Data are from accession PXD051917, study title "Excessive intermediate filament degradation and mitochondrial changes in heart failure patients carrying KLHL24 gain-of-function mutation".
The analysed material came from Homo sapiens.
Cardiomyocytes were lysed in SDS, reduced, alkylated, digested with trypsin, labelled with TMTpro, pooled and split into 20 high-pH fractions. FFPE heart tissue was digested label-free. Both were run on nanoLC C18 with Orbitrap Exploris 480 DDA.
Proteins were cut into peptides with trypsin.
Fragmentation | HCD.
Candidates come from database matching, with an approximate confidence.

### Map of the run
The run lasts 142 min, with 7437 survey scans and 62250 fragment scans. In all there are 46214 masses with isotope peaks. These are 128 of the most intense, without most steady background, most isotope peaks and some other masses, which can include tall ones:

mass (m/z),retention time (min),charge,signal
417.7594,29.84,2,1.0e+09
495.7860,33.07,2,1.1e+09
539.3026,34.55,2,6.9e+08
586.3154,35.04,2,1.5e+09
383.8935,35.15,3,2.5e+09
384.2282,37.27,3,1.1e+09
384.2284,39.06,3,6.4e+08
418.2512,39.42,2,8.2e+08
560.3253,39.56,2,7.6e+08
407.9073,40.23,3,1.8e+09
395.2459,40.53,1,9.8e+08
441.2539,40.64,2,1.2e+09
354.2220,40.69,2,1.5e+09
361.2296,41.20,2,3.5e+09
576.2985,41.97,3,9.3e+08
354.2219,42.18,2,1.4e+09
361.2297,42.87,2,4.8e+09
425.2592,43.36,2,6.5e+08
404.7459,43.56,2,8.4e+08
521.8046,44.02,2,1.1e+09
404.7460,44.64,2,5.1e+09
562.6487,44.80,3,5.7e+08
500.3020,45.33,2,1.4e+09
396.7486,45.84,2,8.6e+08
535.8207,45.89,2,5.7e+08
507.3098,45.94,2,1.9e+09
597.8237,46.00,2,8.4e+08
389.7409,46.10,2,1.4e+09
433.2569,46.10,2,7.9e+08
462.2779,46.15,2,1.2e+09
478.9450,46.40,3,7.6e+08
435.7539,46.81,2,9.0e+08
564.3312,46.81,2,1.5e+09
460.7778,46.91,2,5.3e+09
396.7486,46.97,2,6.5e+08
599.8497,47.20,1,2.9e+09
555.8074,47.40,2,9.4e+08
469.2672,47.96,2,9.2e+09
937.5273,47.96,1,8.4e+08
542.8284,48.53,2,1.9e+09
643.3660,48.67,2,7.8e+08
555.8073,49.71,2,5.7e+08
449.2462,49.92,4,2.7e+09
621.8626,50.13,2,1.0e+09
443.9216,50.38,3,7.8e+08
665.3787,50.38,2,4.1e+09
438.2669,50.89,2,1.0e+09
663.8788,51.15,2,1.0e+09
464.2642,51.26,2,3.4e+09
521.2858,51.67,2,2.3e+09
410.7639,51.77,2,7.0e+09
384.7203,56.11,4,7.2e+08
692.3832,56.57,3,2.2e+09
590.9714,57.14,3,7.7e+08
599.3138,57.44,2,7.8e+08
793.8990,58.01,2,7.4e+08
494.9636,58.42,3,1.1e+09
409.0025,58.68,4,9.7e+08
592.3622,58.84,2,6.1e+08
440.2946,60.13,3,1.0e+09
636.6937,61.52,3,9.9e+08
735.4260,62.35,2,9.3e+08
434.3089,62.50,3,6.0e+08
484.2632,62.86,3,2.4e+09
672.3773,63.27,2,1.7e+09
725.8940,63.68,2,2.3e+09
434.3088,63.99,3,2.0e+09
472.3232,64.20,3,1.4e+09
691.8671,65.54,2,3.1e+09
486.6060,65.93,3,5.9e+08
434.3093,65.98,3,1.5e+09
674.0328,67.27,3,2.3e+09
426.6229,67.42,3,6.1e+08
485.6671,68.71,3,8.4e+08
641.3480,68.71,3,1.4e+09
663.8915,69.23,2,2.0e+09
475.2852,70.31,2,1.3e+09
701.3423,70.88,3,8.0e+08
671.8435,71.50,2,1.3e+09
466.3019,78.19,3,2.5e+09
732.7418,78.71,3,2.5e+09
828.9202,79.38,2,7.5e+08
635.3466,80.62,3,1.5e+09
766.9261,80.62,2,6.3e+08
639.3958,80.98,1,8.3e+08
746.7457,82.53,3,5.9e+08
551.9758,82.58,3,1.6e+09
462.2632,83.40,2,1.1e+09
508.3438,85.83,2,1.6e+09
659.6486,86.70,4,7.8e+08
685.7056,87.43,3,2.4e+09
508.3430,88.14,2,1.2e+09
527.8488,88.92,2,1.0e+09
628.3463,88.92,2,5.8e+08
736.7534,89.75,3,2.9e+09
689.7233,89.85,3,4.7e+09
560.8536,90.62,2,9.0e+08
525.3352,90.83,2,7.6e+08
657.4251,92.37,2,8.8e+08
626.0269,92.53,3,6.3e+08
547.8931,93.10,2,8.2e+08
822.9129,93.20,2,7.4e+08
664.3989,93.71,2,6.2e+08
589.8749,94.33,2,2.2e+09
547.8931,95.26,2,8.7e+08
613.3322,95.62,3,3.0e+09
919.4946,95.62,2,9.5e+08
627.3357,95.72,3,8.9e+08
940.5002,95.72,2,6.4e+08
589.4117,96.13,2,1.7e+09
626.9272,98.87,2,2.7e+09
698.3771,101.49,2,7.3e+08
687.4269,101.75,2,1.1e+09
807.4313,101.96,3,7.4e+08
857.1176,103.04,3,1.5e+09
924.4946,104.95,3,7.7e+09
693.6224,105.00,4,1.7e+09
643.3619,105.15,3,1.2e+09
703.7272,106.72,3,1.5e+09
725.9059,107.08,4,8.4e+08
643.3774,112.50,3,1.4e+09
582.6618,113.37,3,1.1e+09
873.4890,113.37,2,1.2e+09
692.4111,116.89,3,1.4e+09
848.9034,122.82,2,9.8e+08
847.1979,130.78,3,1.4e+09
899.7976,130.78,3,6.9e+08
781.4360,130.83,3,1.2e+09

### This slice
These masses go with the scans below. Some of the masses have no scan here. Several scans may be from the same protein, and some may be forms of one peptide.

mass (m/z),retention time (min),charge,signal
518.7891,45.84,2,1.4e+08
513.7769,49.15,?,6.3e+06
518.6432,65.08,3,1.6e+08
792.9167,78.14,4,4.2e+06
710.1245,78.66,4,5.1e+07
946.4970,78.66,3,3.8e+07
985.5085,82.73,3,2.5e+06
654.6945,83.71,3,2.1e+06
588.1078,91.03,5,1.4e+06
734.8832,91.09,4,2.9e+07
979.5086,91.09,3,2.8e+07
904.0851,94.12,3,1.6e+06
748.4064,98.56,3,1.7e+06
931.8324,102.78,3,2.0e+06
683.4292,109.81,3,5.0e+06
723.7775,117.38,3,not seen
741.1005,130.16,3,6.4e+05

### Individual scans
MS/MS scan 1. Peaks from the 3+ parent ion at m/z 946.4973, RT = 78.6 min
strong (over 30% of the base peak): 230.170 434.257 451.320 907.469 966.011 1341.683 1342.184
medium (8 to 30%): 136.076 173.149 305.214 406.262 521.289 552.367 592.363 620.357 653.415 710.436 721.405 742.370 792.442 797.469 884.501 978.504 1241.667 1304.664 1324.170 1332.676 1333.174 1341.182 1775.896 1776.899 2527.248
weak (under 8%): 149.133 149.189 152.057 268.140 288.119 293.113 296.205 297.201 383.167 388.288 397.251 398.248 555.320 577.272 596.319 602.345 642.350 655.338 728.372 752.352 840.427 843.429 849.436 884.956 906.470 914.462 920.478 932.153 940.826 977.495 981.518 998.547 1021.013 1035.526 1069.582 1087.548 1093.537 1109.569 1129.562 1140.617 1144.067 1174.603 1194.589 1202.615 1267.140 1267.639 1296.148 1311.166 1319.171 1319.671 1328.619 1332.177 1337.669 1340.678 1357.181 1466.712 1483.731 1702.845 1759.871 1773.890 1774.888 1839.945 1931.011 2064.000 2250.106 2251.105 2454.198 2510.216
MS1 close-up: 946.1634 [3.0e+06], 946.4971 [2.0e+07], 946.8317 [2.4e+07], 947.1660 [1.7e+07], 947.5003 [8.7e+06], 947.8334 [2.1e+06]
Match: [TMTpro]-ESVTADAGRYEITAANSSGTTK[TMTpro]
Estimated confidence: secure, 99%
Close rivals: -
Marked peaks:
immonium Y: 136.076
internal TAD: 288.119
internal YE: 293.113
whole tag: 305.214
a1: 406.262
b1: 434.257
y1: 451.320
b2: 521.289
y2: 552.367
a3: 592.363
b9^2: 596.319
b3-18: 602.345
b3: 620.357
y3: 653.415
y4: 710.436
b4: 721.405
b11^2: 742.370
b5: 792.442
y5: 797.469
b13-18^2: 840.427
b13^2: 849.436
y6: 884.501
b14^2: 884.956
b6: 907.469
b15^2: 920.478
precursor-17^3: 940.826
y16^2: 966.011
b16^2: 977.495
b7: 978.504
y7-17: 981.518
y7: 998.547
b17^2: 1021.013
b8: 1035.526
y8: 1069.582
y19^2: 1109.569
y9: 1140.617
b9-17: 1174.603
y21^2: 1202.615
y10: 1241.667
b10-17: 1337.669
b11-17: 1466.712
b11: 1483.731
b15: 1839.945
y16: 1931.011

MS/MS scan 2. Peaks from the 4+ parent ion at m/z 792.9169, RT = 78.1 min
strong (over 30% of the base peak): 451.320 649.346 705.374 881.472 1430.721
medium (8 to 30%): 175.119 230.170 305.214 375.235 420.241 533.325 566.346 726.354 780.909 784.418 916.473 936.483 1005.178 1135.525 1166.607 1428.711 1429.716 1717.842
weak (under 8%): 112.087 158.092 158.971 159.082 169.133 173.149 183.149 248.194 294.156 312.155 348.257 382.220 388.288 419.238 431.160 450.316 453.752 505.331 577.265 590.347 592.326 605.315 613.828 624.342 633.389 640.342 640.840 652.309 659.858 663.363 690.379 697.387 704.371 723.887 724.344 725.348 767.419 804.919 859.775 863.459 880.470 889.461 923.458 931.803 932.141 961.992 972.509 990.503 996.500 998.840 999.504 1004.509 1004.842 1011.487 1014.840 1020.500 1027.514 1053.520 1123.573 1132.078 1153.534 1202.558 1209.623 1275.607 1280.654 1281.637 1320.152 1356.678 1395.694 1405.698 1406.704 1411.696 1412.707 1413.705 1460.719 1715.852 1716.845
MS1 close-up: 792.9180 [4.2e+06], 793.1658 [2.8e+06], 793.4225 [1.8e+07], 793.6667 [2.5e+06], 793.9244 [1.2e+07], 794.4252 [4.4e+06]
Match: [TMTpro]-ASEASRPIMAQNPVDAPGRPEVTDVTR
Estimated confidence: secure, 99%
Close rivals: -
Marked peaks:
immonium R-17: 112.087
y1-17: 158.092
y1: 175.119
whole tag: 305.214
internal PVD: 312.155
a1: 348.257
y3: 375.235
internal APGR: 382.220
b6^2: 453.752
b3: 592.326
y11-17^2: 605.315
y11^2: 613.828
b9^2: 624.342
y12-18^2: 640.342
y12-18^2 13C: 640.840
y12^2: 649.346
b10^2: 659.858
b4: 663.363
y6: 690.379
b11^2: 723.887
b12^2: 780.909
y15^2: 804.919
y24^3: 859.775
b6-17: 889.461
y8: 916.473
y26^3: 931.803
b24^3: 932.141
b15^2: 936.483
b26^3: 998.840
y21-17^2: 1123.573
y21^2: 1132.078
b20-18^2: 1166.607
y11-17: 1209.623
y12-17: 1280.654
y13-17: 1395.694
y13: 1412.707
y13 13C: 1413.705

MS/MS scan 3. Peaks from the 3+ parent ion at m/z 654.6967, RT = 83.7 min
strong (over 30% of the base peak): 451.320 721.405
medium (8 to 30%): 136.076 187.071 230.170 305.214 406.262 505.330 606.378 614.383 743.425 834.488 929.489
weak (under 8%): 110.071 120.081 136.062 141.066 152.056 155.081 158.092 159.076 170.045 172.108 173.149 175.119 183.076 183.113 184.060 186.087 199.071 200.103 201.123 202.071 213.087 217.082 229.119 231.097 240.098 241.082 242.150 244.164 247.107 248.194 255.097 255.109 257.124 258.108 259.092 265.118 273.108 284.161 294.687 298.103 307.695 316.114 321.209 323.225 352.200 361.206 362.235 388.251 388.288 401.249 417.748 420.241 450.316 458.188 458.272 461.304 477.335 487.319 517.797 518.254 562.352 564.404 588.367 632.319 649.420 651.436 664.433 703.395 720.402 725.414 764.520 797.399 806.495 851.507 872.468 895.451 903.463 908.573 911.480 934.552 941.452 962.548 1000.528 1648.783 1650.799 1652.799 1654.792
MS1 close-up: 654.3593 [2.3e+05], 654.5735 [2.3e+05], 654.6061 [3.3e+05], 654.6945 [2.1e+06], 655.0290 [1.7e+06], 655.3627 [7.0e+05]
Match: [TMTpro]-TVTDLQAGEEYK[TMTpro]
Estimated confidence: secure, 99%
Close rivals: -
Marked peaks:
immonium Y: 136.076
internal GE-28: 159.076
internal QA-28: 172.108
internal VT-18: 183.113
internal GE: 187.071
internal TD-18: 199.071
internal QA: 200.103
internal VT: 201.123
internal TD: 217.082
internal DL: 229.119
internal EE-28: 231.097
internal AGE-18: 240.098
internal EE-18: 241.082
internal LQ: 242.150
internal QAG: 257.124
internal AGE: 258.108
internal EE: 259.092
internal GEE-18: 298.103
whole tag: 305.214
y2^2: 307.695
internal GEE: 316.114
b1: 406.262
y1: 451.320
a2: 477.335
b2-18: 487.319
b2: 505.330
b3-18: 588.367
b3: 606.378
y2: 614.383
b4-18: 703.395
b4: 721.405
y3-18: 725.414
y3: 743.425
a5: 806.495
b5: 834.488
y4: 872.468
y5-18: 911.480
y5: 929.489
a6: 934.552
b6: 962.548
y6: 1000.528

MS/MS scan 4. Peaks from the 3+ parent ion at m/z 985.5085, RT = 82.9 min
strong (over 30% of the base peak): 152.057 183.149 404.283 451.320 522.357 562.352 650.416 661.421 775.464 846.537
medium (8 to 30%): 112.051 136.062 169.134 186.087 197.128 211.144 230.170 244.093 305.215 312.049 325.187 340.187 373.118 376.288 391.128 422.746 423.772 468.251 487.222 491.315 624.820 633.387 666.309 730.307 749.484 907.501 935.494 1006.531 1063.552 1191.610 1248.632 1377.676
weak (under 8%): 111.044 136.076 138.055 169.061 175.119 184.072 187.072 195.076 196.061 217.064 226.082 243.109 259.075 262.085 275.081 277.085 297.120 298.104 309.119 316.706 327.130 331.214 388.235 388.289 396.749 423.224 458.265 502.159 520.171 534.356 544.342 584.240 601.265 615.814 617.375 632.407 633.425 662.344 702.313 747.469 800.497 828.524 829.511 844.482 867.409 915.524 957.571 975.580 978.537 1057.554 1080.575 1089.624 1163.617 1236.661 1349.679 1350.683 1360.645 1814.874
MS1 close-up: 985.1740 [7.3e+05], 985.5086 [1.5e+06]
Match: [TMTpro]-VSAVNC[Carbamidomethyl]AGQGEPIEM[Oxidation]NEPVQAK[TMTpro] at M+2
Estimated confidence: secure, 98%
Close rivals: -
Marked peaks:
internal GE-18: 169.061
internal PV-28: 169.134
internal PI-28: 183.149
internal GQ: 186.087
internal GE: 187.072
internal PV: 197.128
internal PI: 211.144
internal NE-18: 226.082
internal GQG: 243.109
internal NE: 244.093
internal EM[Oxidation]-18: 259.075
internal M[Oxidation]N: 262.085
internal NC[Carbamidomethyl]: 275.081
internal EM[Oxidation]: 277.085
whole tag: 305.215
internal PVQ: 325.187
internal EPI: 340.187
internal EM[Oxidation]N-18: 373.118
a1: 376.288
internal EM[Oxidation]N: 391.128
b1: 404.283
y5^2: 423.772
y1: 451.320
internal PIEM[Oxidation]: 487.222
b2: 491.315
internal EM[Oxidation]NE: 520.171
y2: 522.357
a3: 534.356
b3-18: 544.342
b3: 562.352
internal PIEM[Oxidation]N: 601.265
y3-18: 632.407
y3-17: 633.387
a4: 633.425
y3: 650.416
b4: 661.421
internal PIEM[Oxidation]NE: 730.307
a5: 747.469
y4: 749.484
b5: 775.464
y5-17: 829.511
y5: 846.537
a6: 907.501
b6: 935.494
y6-18: 957.571
y6: 975.580
a7: 978.537
b7: 1006.531
b8: 1063.552
y7: 1089.624
a9: 1163.617
b9: 1191.610
y8: 1236.661
b10: 1248.632
a11: 1349.679
a11 13C: 1350.683
b11-17: 1360.645
b11: 1377.676

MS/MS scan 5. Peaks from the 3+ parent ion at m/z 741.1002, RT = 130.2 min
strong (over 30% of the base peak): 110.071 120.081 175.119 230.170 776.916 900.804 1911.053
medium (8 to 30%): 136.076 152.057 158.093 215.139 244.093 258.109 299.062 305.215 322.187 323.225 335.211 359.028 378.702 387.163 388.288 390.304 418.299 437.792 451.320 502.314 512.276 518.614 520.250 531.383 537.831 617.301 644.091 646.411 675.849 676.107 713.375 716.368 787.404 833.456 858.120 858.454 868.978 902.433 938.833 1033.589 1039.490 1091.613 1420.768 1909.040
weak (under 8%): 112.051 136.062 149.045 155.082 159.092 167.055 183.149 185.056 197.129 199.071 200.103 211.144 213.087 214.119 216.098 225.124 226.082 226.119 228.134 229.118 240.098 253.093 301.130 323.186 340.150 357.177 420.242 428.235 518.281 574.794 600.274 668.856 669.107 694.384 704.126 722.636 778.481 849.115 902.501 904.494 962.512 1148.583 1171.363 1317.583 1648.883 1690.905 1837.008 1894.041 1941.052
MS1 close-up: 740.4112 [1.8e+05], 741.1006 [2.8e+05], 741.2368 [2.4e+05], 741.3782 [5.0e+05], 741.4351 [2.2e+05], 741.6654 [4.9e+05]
Match: [TMTpro]-LIDLSEK[TMTpro]TPFFFR
Estimated confidence: secure, 98%
Close rivals: -
Marked peaks:
immonium F: 120.081
y1-17: 158.093
y1: 175.119
whole tag: 305.215
y2: 322.187
a1: 390.304
b1: 418.299
b2: 531.383
b3: 646.411
y5: 713.375
y12^2: 902.501
y11: 1690.905

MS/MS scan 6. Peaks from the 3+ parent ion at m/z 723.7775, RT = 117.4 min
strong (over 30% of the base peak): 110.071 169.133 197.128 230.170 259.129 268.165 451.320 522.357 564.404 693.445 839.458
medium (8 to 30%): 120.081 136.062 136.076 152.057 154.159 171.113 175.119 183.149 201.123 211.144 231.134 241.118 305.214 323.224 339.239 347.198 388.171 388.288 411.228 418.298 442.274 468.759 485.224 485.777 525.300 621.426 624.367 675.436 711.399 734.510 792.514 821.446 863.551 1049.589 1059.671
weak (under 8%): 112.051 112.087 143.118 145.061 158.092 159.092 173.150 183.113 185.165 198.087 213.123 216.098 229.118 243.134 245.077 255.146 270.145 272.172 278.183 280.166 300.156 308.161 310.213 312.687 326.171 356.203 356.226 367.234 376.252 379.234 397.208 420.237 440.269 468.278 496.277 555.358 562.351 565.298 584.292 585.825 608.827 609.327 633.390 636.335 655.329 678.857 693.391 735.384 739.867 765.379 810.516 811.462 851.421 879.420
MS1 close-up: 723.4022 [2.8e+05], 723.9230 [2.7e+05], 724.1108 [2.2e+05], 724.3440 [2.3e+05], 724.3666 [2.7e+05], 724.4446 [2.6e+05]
Match: [TMTpro]-YGVSQPLVSSIIVAK[TMTpro]
Estimated confidence: secure, 99%
Close rivals: -
Marked peaks:
immonium Y: 136.076
whole tag: 305.214
internal PLV: 310.213
y1: 451.320
b1: 468.278
y2: 522.357
b2: 525.300
y3: 621.426
b3: 624.367
b4-18: 693.391
b4: 711.399
y4: 734.510
a5: 811.462
b5-18: 821.446
b5: 839.458
b7: 1049.589

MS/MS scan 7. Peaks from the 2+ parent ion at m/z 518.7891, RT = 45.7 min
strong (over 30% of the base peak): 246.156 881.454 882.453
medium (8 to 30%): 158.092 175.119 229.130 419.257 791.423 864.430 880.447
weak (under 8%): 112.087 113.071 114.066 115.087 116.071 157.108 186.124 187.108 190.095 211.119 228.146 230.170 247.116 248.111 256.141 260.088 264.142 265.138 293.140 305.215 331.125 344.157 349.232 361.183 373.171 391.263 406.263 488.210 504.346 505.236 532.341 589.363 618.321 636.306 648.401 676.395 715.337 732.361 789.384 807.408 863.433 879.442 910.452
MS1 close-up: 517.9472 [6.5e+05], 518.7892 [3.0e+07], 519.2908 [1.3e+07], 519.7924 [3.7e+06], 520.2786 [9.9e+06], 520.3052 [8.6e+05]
Match: [TMTpro]-NLGSDAR
Estimated confidence: secure, 99%
Close rivals: -
Marked peaks:
immonium R-17: 112.087
y1-18: 157.108
y1-17: 158.092
y1: 175.119
y2-18: 228.146
y2-17: 229.130
y2: 246.156
internal GSD: 260.088
whole tag: 305.215
internal GSDA: 331.125
y3-17: 344.157
y3: 361.183
internal LGSD: 373.171
a1: 391.263
b1: 419.257
y5-17: 488.210
a2: 504.346
y5: 505.236
b2: 532.341
b3: 589.363
y6: 618.321
a4: 648.401
b4: 676.395
b5: 791.423

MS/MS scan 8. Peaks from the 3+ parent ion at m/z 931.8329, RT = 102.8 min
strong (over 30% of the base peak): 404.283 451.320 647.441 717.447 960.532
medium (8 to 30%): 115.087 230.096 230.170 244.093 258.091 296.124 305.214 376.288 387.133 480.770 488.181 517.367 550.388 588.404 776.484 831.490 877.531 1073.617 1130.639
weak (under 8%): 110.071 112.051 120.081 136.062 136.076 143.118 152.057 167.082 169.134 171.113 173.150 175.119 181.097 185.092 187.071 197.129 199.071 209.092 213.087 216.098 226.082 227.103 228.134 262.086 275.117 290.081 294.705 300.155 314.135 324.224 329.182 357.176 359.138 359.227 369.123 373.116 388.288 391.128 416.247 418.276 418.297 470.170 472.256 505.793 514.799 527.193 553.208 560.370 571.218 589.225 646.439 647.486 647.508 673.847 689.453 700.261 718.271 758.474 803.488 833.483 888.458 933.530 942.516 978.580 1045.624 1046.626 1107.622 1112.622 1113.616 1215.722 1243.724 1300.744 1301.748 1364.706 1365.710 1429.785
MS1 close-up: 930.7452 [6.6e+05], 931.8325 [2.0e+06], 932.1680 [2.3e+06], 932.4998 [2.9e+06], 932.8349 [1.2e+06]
Match: [TMTpro]-VLAENEIGIGEPC[Carbamidomethyl]ETTEPVK[TMTpro]
Estimated confidence: secure, 99%
Close rivals: -
Marked peaks:
internal IG-28: 143.118
internal PV-28: 169.134
internal IG: 171.113
internal GE: 187.071
internal PV: 197.129
internal EP-18: 209.092
internal EN-28: 216.098
internal EN-18: 226.082
internal EP: 227.103
internal GIG: 228.134
internal PC[Carbamidomethyl]-28: 230.096
internal EN: 244.093
internal PC[Carbamidomethyl]: 258.091
internal C[Carbamidomethyl]E-28: 262.086
internal C[Carbamidomethyl]E: 290.081
internal EIG: 300.155
whole tag: 305.214
y3^2: 324.224
internal NEI: 357.176
internal EPC[Carbamidomethyl]-18: 369.123
internal C[Carbamidomethyl]ET-18: 373.116
a1: 376.288
internal EPC[Carbamidomethyl]: 387.133
internal C[Carbamidomethyl]ET: 391.128
b1: 404.283
y1: 451.320
internal PC[Carbamidomethyl]ET: 488.181
b2: 517.367
y2: 550.388
b3: 588.404
internal PC[Carbamidomethyl]ETT: 589.225
y3: 647.441
y9-18^2: 673.847
a4: 689.453
b4: 717.447
internal PC[Carbamidomethyl]ETTE: 718.271
y4-18: 758.474
y4: 776.484
b5: 831.490
y5: 877.531
b6-18: 942.516
b6: 960.532
y6: 978.580
a7: 1045.624
a7 13C: 1046.626
b7: 1073.617
y7: 1107.622
b8-18: 1112.622
b8-17: 1113.616
b8: 1130.639
a9: 1215.722
b9: 1243.724
b10: 1300.744
b10 13C: 1301.748
y9: 1364.706
y9 13C: 1365.710
b11: 1429.785

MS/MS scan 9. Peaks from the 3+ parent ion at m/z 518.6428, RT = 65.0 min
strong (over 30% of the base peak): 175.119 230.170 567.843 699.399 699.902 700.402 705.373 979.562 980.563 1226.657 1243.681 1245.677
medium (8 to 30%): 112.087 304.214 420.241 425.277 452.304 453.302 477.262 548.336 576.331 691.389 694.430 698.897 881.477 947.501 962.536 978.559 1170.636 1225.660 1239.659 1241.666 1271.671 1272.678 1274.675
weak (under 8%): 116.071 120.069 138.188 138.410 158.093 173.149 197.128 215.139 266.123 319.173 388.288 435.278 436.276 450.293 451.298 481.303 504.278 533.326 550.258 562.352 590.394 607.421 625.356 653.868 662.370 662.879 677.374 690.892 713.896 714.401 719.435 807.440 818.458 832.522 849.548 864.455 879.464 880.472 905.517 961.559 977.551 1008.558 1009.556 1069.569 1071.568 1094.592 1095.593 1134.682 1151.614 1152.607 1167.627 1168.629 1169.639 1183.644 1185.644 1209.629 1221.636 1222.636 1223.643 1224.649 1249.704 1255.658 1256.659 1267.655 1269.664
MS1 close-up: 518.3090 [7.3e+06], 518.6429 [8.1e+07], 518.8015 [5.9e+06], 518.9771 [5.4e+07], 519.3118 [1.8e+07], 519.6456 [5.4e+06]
Match: [TMTpro]-DGVEIEK[TMTpro]R
Estimated confidence: secure, 99%
Close rivals: -
Marked peaks:
immonium R-17: 112.087
y1-17: 158.093
y1: 175.119
y2^2: 304.214
b1: 420.241
y4^2: 425.277
b2: 477.262
a3: 548.336
y7^2: 567.843
b3: 576.331
y2-17: 590.394
y2: 607.421
a4: 677.374
b4: 705.373
y3-17: 719.435
b5: 818.458
y4-17: 832.522
y4: 849.548
b6: 947.501
y5-17: 961.559
y7: 1134.682

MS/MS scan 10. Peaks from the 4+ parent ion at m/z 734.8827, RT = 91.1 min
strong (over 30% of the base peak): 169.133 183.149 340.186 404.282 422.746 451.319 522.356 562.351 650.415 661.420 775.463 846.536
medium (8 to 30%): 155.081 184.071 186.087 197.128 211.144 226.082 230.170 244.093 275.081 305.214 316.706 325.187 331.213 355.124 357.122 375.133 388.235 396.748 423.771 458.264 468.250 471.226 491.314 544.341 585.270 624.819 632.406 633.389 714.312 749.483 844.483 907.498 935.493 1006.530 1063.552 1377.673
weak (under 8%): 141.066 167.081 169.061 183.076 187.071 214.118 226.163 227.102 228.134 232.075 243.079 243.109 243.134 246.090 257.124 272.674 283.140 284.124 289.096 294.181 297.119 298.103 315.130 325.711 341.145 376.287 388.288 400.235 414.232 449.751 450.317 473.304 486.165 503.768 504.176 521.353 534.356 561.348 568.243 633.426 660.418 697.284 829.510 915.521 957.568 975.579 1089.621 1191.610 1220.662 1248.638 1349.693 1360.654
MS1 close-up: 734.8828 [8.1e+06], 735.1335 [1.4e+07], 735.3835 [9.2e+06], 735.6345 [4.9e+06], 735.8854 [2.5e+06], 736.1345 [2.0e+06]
Match: [TMTpro]-VSAVNC[Carbamidomethyl]AGQGEPIEMNEPVQAK[TMTpro]
Estimated confidence: secure, 99%
Close rivals: -
Marked peaks:
internal GE-18: 169.061
internal PV-28: 169.133
internal PI-28: 183.149
internal GQ: 186.087
internal GE: 187.071
internal PV: 197.128
internal PI: 211.144
internal VN: 214.118
internal NE-18: 226.082
y1^2: 226.163
internal EP: 227.102
internal VQ: 228.134
internal C[Carbamidomethyl]A: 232.075
internal GQG: 243.109
internal IE: 243.134
internal NE: 244.093
internal MN: 246.090
internal AGQ: 257.124
internal NC[Carbamidomethyl]: 275.081
internal GEP: 284.124
internal C[Carbamidomethyl]AG: 289.096
internal QGE-18: 297.119
whole tag: 305.214
internal QGE: 315.130
internal PVQ: 325.187
y3^2: 325.711
internal EPI: 340.186
internal NEP: 341.145
internal EMN-18: 357.122
internal EMN: 375.133
a1: 376.287
b1: 404.282
y5^2: 423.771
y1: 451.319
internal PIEM: 471.226
b2-18: 473.304
b2: 491.314
internal EMNE: 504.176
y2: 522.356
a3: 534.356
b3-18: 544.341
b3: 562.351
internal PIEMN: 585.270
y3-18: 632.406
y3-17: 633.389
a4: 633.426
y3: 650.415
b4: 661.420
internal PIEMNE: 714.312
y4: 749.483
b5: 775.463
y5-17: 829.510
y5: 846.536
a6: 907.498
b6: 935.493
y6-18: 957.568
y6: 975.579
b7: 1006.530
b8: 1063.552
y7: 1089.621
b9: 1191.610
y8: 1220.662
b10: 1248.638
y9: 1349.693
b11-17: 1360.654
b11: 1377.673

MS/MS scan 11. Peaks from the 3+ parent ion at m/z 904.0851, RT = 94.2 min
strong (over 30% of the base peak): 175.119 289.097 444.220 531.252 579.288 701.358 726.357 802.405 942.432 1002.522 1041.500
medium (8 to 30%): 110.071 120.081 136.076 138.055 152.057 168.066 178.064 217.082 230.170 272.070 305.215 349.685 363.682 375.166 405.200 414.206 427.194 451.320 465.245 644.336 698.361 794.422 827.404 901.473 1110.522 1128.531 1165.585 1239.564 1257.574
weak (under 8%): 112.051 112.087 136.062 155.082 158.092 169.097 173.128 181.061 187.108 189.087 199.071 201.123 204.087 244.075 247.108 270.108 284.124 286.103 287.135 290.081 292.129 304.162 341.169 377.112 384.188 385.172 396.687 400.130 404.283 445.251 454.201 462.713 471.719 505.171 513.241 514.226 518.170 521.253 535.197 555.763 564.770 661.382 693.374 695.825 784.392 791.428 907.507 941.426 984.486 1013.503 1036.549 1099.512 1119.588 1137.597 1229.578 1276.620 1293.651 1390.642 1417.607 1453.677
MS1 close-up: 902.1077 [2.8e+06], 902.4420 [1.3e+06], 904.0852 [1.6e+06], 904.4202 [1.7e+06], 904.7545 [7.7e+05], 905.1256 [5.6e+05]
Match: [TMTpro]-C[Carbamidomethyl]NFTDVSEC[Carbamidomethyl]QYTVTGLSPGDR
Estimated confidence: secure, 99%
Close rivals: -
Marked peaks:
immonium R-17: 112.087
immonium F: 120.081
immonium Y: 136.076
internal PG: 155.082
y1-17: 158.092
internal VS-18: 169.097
internal TV-28: 173.128
y1: 175.119
internal VS: 187.108
internal TD-28: 189.087
internal TD-18: 199.071
internal TV: 201.123
internal TD: 217.082
internal PGD: 270.108
internal EC[Carbamidomethyl]-18: 272.070
internal C[Carbamidomethyl]Q: 289.097
internal EC[Carbamidomethyl]: 290.081
internal QY: 292.129
whole tag: 305.215
internal SEC[Carbamidomethyl]: 377.112
y4-17: 427.194
y4: 444.220
b1: 465.245
internal SEC[Carbamidomethyl]Q: 505.171
y5-18: 513.241
y5-17: 514.226
y5: 531.252
b2: 579.288
y6: 644.336
a3: 698.361
y7: 701.358
b3: 726.357
y8-18: 784.392
y8: 802.405
b4: 827.404
y9: 901.473
b5: 942.432
y10: 1002.522
a6: 1013.503
b6: 1041.500
b7-18: 1110.522
b7: 1128.531
y11: 1165.585
a8: 1229.578
b8-18: 1239.564
b8: 1257.574
y12-17: 1276.620
y12: 1293.651
b9: 1417.607
y13: 1453.677

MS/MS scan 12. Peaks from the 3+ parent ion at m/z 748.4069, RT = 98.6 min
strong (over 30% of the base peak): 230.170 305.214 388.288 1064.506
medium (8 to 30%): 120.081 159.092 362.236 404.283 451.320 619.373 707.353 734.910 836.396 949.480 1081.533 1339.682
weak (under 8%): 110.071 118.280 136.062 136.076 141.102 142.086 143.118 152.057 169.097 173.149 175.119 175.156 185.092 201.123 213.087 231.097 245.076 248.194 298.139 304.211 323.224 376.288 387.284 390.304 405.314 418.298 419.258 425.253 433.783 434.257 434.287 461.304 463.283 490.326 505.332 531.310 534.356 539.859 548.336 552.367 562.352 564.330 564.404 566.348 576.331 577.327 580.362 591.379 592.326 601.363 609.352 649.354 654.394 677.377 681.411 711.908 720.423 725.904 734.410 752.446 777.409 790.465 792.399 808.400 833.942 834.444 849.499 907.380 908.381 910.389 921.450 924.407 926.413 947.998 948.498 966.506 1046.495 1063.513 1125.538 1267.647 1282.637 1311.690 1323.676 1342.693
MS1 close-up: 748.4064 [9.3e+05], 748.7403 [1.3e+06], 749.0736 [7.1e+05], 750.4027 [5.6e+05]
Match: [TMTpro]-VSGEN[Deamidated]EFGVGIPAETK[TMTpro]
Estimated confidence: probable, 90%
Close rivals: -
Marked peaks:
immonium F: 120.081
whole tag: 305.214
a1: 376.288
b1: 404.283
y5^2: 425.253
y1: 451.320
y2-18: 534.356
b3: 548.336
y2: 552.367
b4: 677.377
y3: 681.411
y4: 752.446
b5: 792.399
y5: 849.499
b6: 921.450
b8: 1125.538

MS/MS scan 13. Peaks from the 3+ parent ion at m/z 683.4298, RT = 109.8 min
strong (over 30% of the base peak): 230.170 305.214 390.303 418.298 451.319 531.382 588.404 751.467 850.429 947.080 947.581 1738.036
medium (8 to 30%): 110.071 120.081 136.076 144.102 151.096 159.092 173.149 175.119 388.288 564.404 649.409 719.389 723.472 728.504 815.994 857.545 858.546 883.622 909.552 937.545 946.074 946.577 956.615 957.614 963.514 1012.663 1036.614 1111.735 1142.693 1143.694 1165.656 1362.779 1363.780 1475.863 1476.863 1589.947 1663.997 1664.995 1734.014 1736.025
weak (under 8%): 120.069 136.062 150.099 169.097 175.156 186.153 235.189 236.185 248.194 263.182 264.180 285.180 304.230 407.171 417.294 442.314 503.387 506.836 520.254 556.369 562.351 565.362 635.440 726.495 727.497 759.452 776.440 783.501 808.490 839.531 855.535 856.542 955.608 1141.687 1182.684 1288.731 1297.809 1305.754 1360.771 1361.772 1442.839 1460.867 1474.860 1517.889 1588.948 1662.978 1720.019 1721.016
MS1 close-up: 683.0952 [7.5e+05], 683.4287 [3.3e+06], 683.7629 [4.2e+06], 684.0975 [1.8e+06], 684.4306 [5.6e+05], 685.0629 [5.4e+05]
Match: [TMTpro]-IIGYWVEK[TMTpro]K[TMTpro]
Estimated confidence: secure, 99%
Close rivals: -
Marked peaks:
immonium Y: 136.076
immonium W: 159.092
whole tag: 305.214
a1: 390.303
internal GYW: 407.171
b1: 418.298
y2^2: 442.314
y1: 451.319
a2: 503.387
y3^2: 506.836
internal IGYW: 520.254
b2: 531.382
y4^2: 556.369
b3: 588.404
y5^2: 649.409
a4: 723.472
b4: 751.467
y7^2: 759.452
y8^2: 815.994
y2: 883.622
a5: 909.552
b5: 937.545
y3: 1012.663
b6: 1036.614
y4: 1111.735
b7: 1165.656
y5: 1297.809
y6: 1460.867
y7: 1517.889

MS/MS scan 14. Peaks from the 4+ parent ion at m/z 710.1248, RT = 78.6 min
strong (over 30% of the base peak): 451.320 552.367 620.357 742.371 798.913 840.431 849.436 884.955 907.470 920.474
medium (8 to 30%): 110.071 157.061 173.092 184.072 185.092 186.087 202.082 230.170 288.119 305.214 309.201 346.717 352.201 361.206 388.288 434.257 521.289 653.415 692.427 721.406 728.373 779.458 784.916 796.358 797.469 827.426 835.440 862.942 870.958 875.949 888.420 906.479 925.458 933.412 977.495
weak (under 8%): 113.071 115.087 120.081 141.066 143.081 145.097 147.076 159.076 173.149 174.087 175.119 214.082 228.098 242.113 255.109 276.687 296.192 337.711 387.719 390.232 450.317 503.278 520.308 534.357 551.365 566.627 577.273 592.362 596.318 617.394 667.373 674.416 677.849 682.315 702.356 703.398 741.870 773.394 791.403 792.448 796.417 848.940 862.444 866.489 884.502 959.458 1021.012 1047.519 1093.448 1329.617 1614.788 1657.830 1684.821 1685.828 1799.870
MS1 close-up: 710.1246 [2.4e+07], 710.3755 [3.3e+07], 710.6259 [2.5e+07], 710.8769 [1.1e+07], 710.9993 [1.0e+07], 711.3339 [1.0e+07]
Same neutral mass as scan 1, in a different charge state and at about the same time. The peaks in common include scan 1's b15^2, b16^2, b17^2, y1, y2, y3, y5 and y6.
Match: [TMTpro]-ESVTADAGRYEITAANSSGTTK[TMTpro]
Estimated confidence: secure, 99%
Close rivals: -
Marked peaks:
internal AA-28: 115.087
internal GT-18: 141.066
internal AA: 143.081
internal TA-28: 145.097
internal GT: 159.076
internal TA: 173.092
internal NS-28: 174.087
internal NS-18: 184.072
internal AN: 186.087
internal NS: 202.082
y2^2: 276.687
internal TAD: 288.119
whole tag: 305.214
y4-18^2: 346.717
y5-18^2: 390.232
b1: 434.257
y1: 451.320
b2-18: 503.278
b2: 521.289
y2-18: 534.357
y2: 552.367
a3: 592.362
b9^2: 596.318
b3: 620.357
y3: 653.415
b10^2: 677.849
y4-18: 692.427
b4-18: 703.398
b4: 721.406
b11^2: 742.371
y5-18: 779.458
b5: 792.448
y5: 797.469
b12^2: 798.913
b13-18^2: 840.431
b13^2: 849.436
y6-18: 866.489
b14-18^2: 875.949
y6: 884.502
b14^2: 884.955
b6: 907.470
b15^2: 920.474
b16^2: 977.495
b17^2: 1021.012
Probably mixed in: [TMTpro]-GASFEELC[Carbamidomethyl]HNYTQDR, charge 3, m/z 711.00; its peaks: y1 175.119, b3 520.308, b4 667.373, y5 682.315, y6 796.358, b5 796.417, b6 925.458, y7 933.412, y8 1093.448

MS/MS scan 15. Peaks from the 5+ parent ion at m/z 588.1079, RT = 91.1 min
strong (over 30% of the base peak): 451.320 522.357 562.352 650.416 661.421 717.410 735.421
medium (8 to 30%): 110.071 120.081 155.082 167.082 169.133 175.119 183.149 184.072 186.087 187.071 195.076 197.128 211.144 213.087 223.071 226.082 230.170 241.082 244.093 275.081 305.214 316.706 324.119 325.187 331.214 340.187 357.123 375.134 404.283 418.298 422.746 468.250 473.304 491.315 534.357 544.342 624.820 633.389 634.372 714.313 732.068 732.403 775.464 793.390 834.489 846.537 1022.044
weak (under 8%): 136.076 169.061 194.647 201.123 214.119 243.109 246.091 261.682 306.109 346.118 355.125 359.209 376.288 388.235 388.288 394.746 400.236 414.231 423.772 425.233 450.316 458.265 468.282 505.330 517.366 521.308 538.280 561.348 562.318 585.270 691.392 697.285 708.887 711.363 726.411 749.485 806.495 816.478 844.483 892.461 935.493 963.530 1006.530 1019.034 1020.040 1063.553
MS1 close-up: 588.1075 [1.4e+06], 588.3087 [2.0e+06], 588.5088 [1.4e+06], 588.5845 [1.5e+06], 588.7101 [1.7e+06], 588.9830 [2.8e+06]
Same neutral mass as scan 10, in a different charge state and at about the same time. Recurring here: that scan's b7, b8, y1, y2, y3, y4, y5 and y5^2.
Match: [TMTpro]-VSAVNC[Carbamidomethyl]AGQGEPIEMNEPVQAK[TMTpro]
Estimated confidence: secure, 99%
Close rivals: -
Marked peaks:
internal GQG: 243.109
y2^2: 261.682
whole tag: 305.214
internal PVQ: 325.187
internal EPI: 340.187
internal NC[Carbamidomethyl]A: 346.118
internal EMN-18: 357.123
internal EMN: 375.134
a1: 376.288
b1: 404.283
y5^2: 423.772
y1: 451.320
b2-18: 473.304
b2: 491.315
y2-17: 505.330
y2: 522.357
a3: 534.357
b3-18: 544.342
b3: 562.352
internal PIEMN: 585.270
y3-17: 633.389
y3: 650.416
b4: 661.421
internal PIEMNE: 714.313
y4: 749.485
b5: 775.464
y5: 846.537
b6: 935.493
b7: 1006.530
b8: 1063.553

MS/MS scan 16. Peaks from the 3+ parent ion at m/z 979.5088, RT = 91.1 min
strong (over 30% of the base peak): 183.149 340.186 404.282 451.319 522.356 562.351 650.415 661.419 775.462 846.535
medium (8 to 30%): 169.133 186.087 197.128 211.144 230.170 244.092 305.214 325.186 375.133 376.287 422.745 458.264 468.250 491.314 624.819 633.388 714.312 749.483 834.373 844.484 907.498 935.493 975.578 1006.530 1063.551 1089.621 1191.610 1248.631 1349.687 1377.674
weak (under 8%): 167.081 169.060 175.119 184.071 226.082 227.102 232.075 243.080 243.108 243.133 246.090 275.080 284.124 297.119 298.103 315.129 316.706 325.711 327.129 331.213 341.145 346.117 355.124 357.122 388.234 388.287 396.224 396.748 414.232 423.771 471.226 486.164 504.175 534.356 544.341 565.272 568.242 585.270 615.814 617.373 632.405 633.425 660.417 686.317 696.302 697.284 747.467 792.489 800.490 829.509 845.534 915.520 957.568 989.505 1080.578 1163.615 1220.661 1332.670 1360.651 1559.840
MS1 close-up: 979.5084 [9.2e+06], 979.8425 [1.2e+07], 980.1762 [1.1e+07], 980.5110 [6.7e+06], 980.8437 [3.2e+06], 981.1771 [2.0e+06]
Same neutral mass as scan 15, in a different charge state and at about the same time. Recurring here: scan 15's b7, b8, y1, y2, y3, y4, y5 and y5^2.
Match: [TMTpro]-VSAVNC[Carbamidomethyl]AGQGEPIEMNEPVQAK[TMTpro]
Estimated confidence: secure, 99%
Close rivals: -
Marked peaks:
internal PV-28: 169.133
internal PI-28: 183.149
internal GQ: 186.087
internal PV: 197.128
internal PI: 211.144
internal NE-18: 226.082
internal EP: 227.102
internal C[Carbamidomethyl]A: 232.075
internal GQG: 243.108
internal IE: 243.133
internal NE: 244.092
internal MN: 246.090
internal NC[Carbamidomethyl]: 275.080
internal GEP: 284.124
internal QGE-18: 297.119
whole tag: 305.214
internal QGE: 315.129
internal PVQ: 325.186
y3^2: 325.711
internal EPI: 340.186
internal NEP: 341.145
internal NC[Carbamidomethyl]A: 346.117
internal EMN-18: 357.122
internal EMN: 375.133
a1: 376.287
internal PVQA: 396.224
b1: 404.282
y5^2: 423.771
y1: 451.319
internal PIEM: 471.226
b2: 491.314
internal EMNE: 504.175
y2: 522.356
a3: 534.356
b3-18: 544.341
b3: 562.351
internal PIEMN: 585.270
y3-18: 632.405
y3-17: 633.388
a4: 633.425
y3: 650.415
b4: 661.419
internal PIEMNE: 714.312
a5: 747.467
y4: 749.483
b5: 775.462
y5-17: 829.509
y5: 846.535
a6: 907.498
b6: 935.493
y6-18: 957.568
y6: 975.578
b7-17: 989.505
b7: 1006.530
b8: 1063.551
y7: 1089.621
a9: 1163.615
b9: 1191.610
y8: 1220.661
b10: 1248.631
y9-17: 1332.670
a11: 1349.687
b11-17: 1360.651
b11: 1377.674
y11: 1559.840

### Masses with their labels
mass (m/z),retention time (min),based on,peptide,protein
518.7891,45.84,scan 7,[TMTpro]-NLGSDAR,TTN
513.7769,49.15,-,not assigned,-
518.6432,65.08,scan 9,[TMTpro]-DGVEIEK[TMTpro]R,TTN
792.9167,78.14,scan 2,[TMTpro]-ASEASRPIMAQNPVDAPGRPEVTDVTR,TTN
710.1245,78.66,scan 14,[TMTpro]-ESVTADAGRYEITAANSSGTTK[TMTpro],TTN
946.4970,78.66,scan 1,[TMTpro]-ESVTADAGRYEITAANSSGTTK[TMTpro],TTN
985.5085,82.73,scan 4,[TMTpro]-VSAVNC[Carbamidomethyl]AGQGEPIEM[Oxidation]NEPVQAK[TMTpro] at M+2,TTN
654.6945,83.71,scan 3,[TMTpro]-TVTDLQAGEEYK[TMTpro],TTN
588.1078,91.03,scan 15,[TMTpro]-VSAVNC[Carbamidomethyl]AGQGEPIEMNEPVQAK[TMTpro],TTN
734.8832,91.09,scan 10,[TMTpro]-VSAVNC[Carbamidomethyl]AGQGEPIEMNEPVQAK[TMTpro],TTN
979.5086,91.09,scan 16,[TMTpro]-VSAVNC[Carbamidomethyl]AGQGEPIEMNEPVQAK[TMTpro],TTN
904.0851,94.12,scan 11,[TMTpro]-C[Carbamidomethyl]NFTDVSEC[Carbamidomethyl]QYTVTGLSPGDR,TTN
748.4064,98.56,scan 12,[TMTpro]-VSGEN[Deamidated]EFGVGIPAETK[TMTpro],TTN
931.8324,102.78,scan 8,[TMTpro]-VLAENEIGIGEPC[Carbamidomethyl]ETTEPVK[TMTpro],TTN
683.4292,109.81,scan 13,[TMTpro]-IIGYWVEK[TMTpro]K[TMTpro],TTN
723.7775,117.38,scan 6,[TMTpro]-YGVSQPLVSSIIVAK[TMTpro],TTN
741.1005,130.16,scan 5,[TMTpro]-LIDLSEK[TMTpro]TPFFFR,TTN

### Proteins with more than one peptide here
- Scans 1, 2, 3, 4, 5, 6, 7, 8, 9, 10, 11, 12, 13, 14, 15 and 16: 12 peptides of Titin (TTN, Q8WZ42). These scans cover residues 27278-27293, 27465-27486, 28169-28190, 28238-28244, 28353-28385, 28664-28678, 28830-28850, 28922-28929, 29241-29252, 29799-29807 and 29853-29879 of its 34350 residues.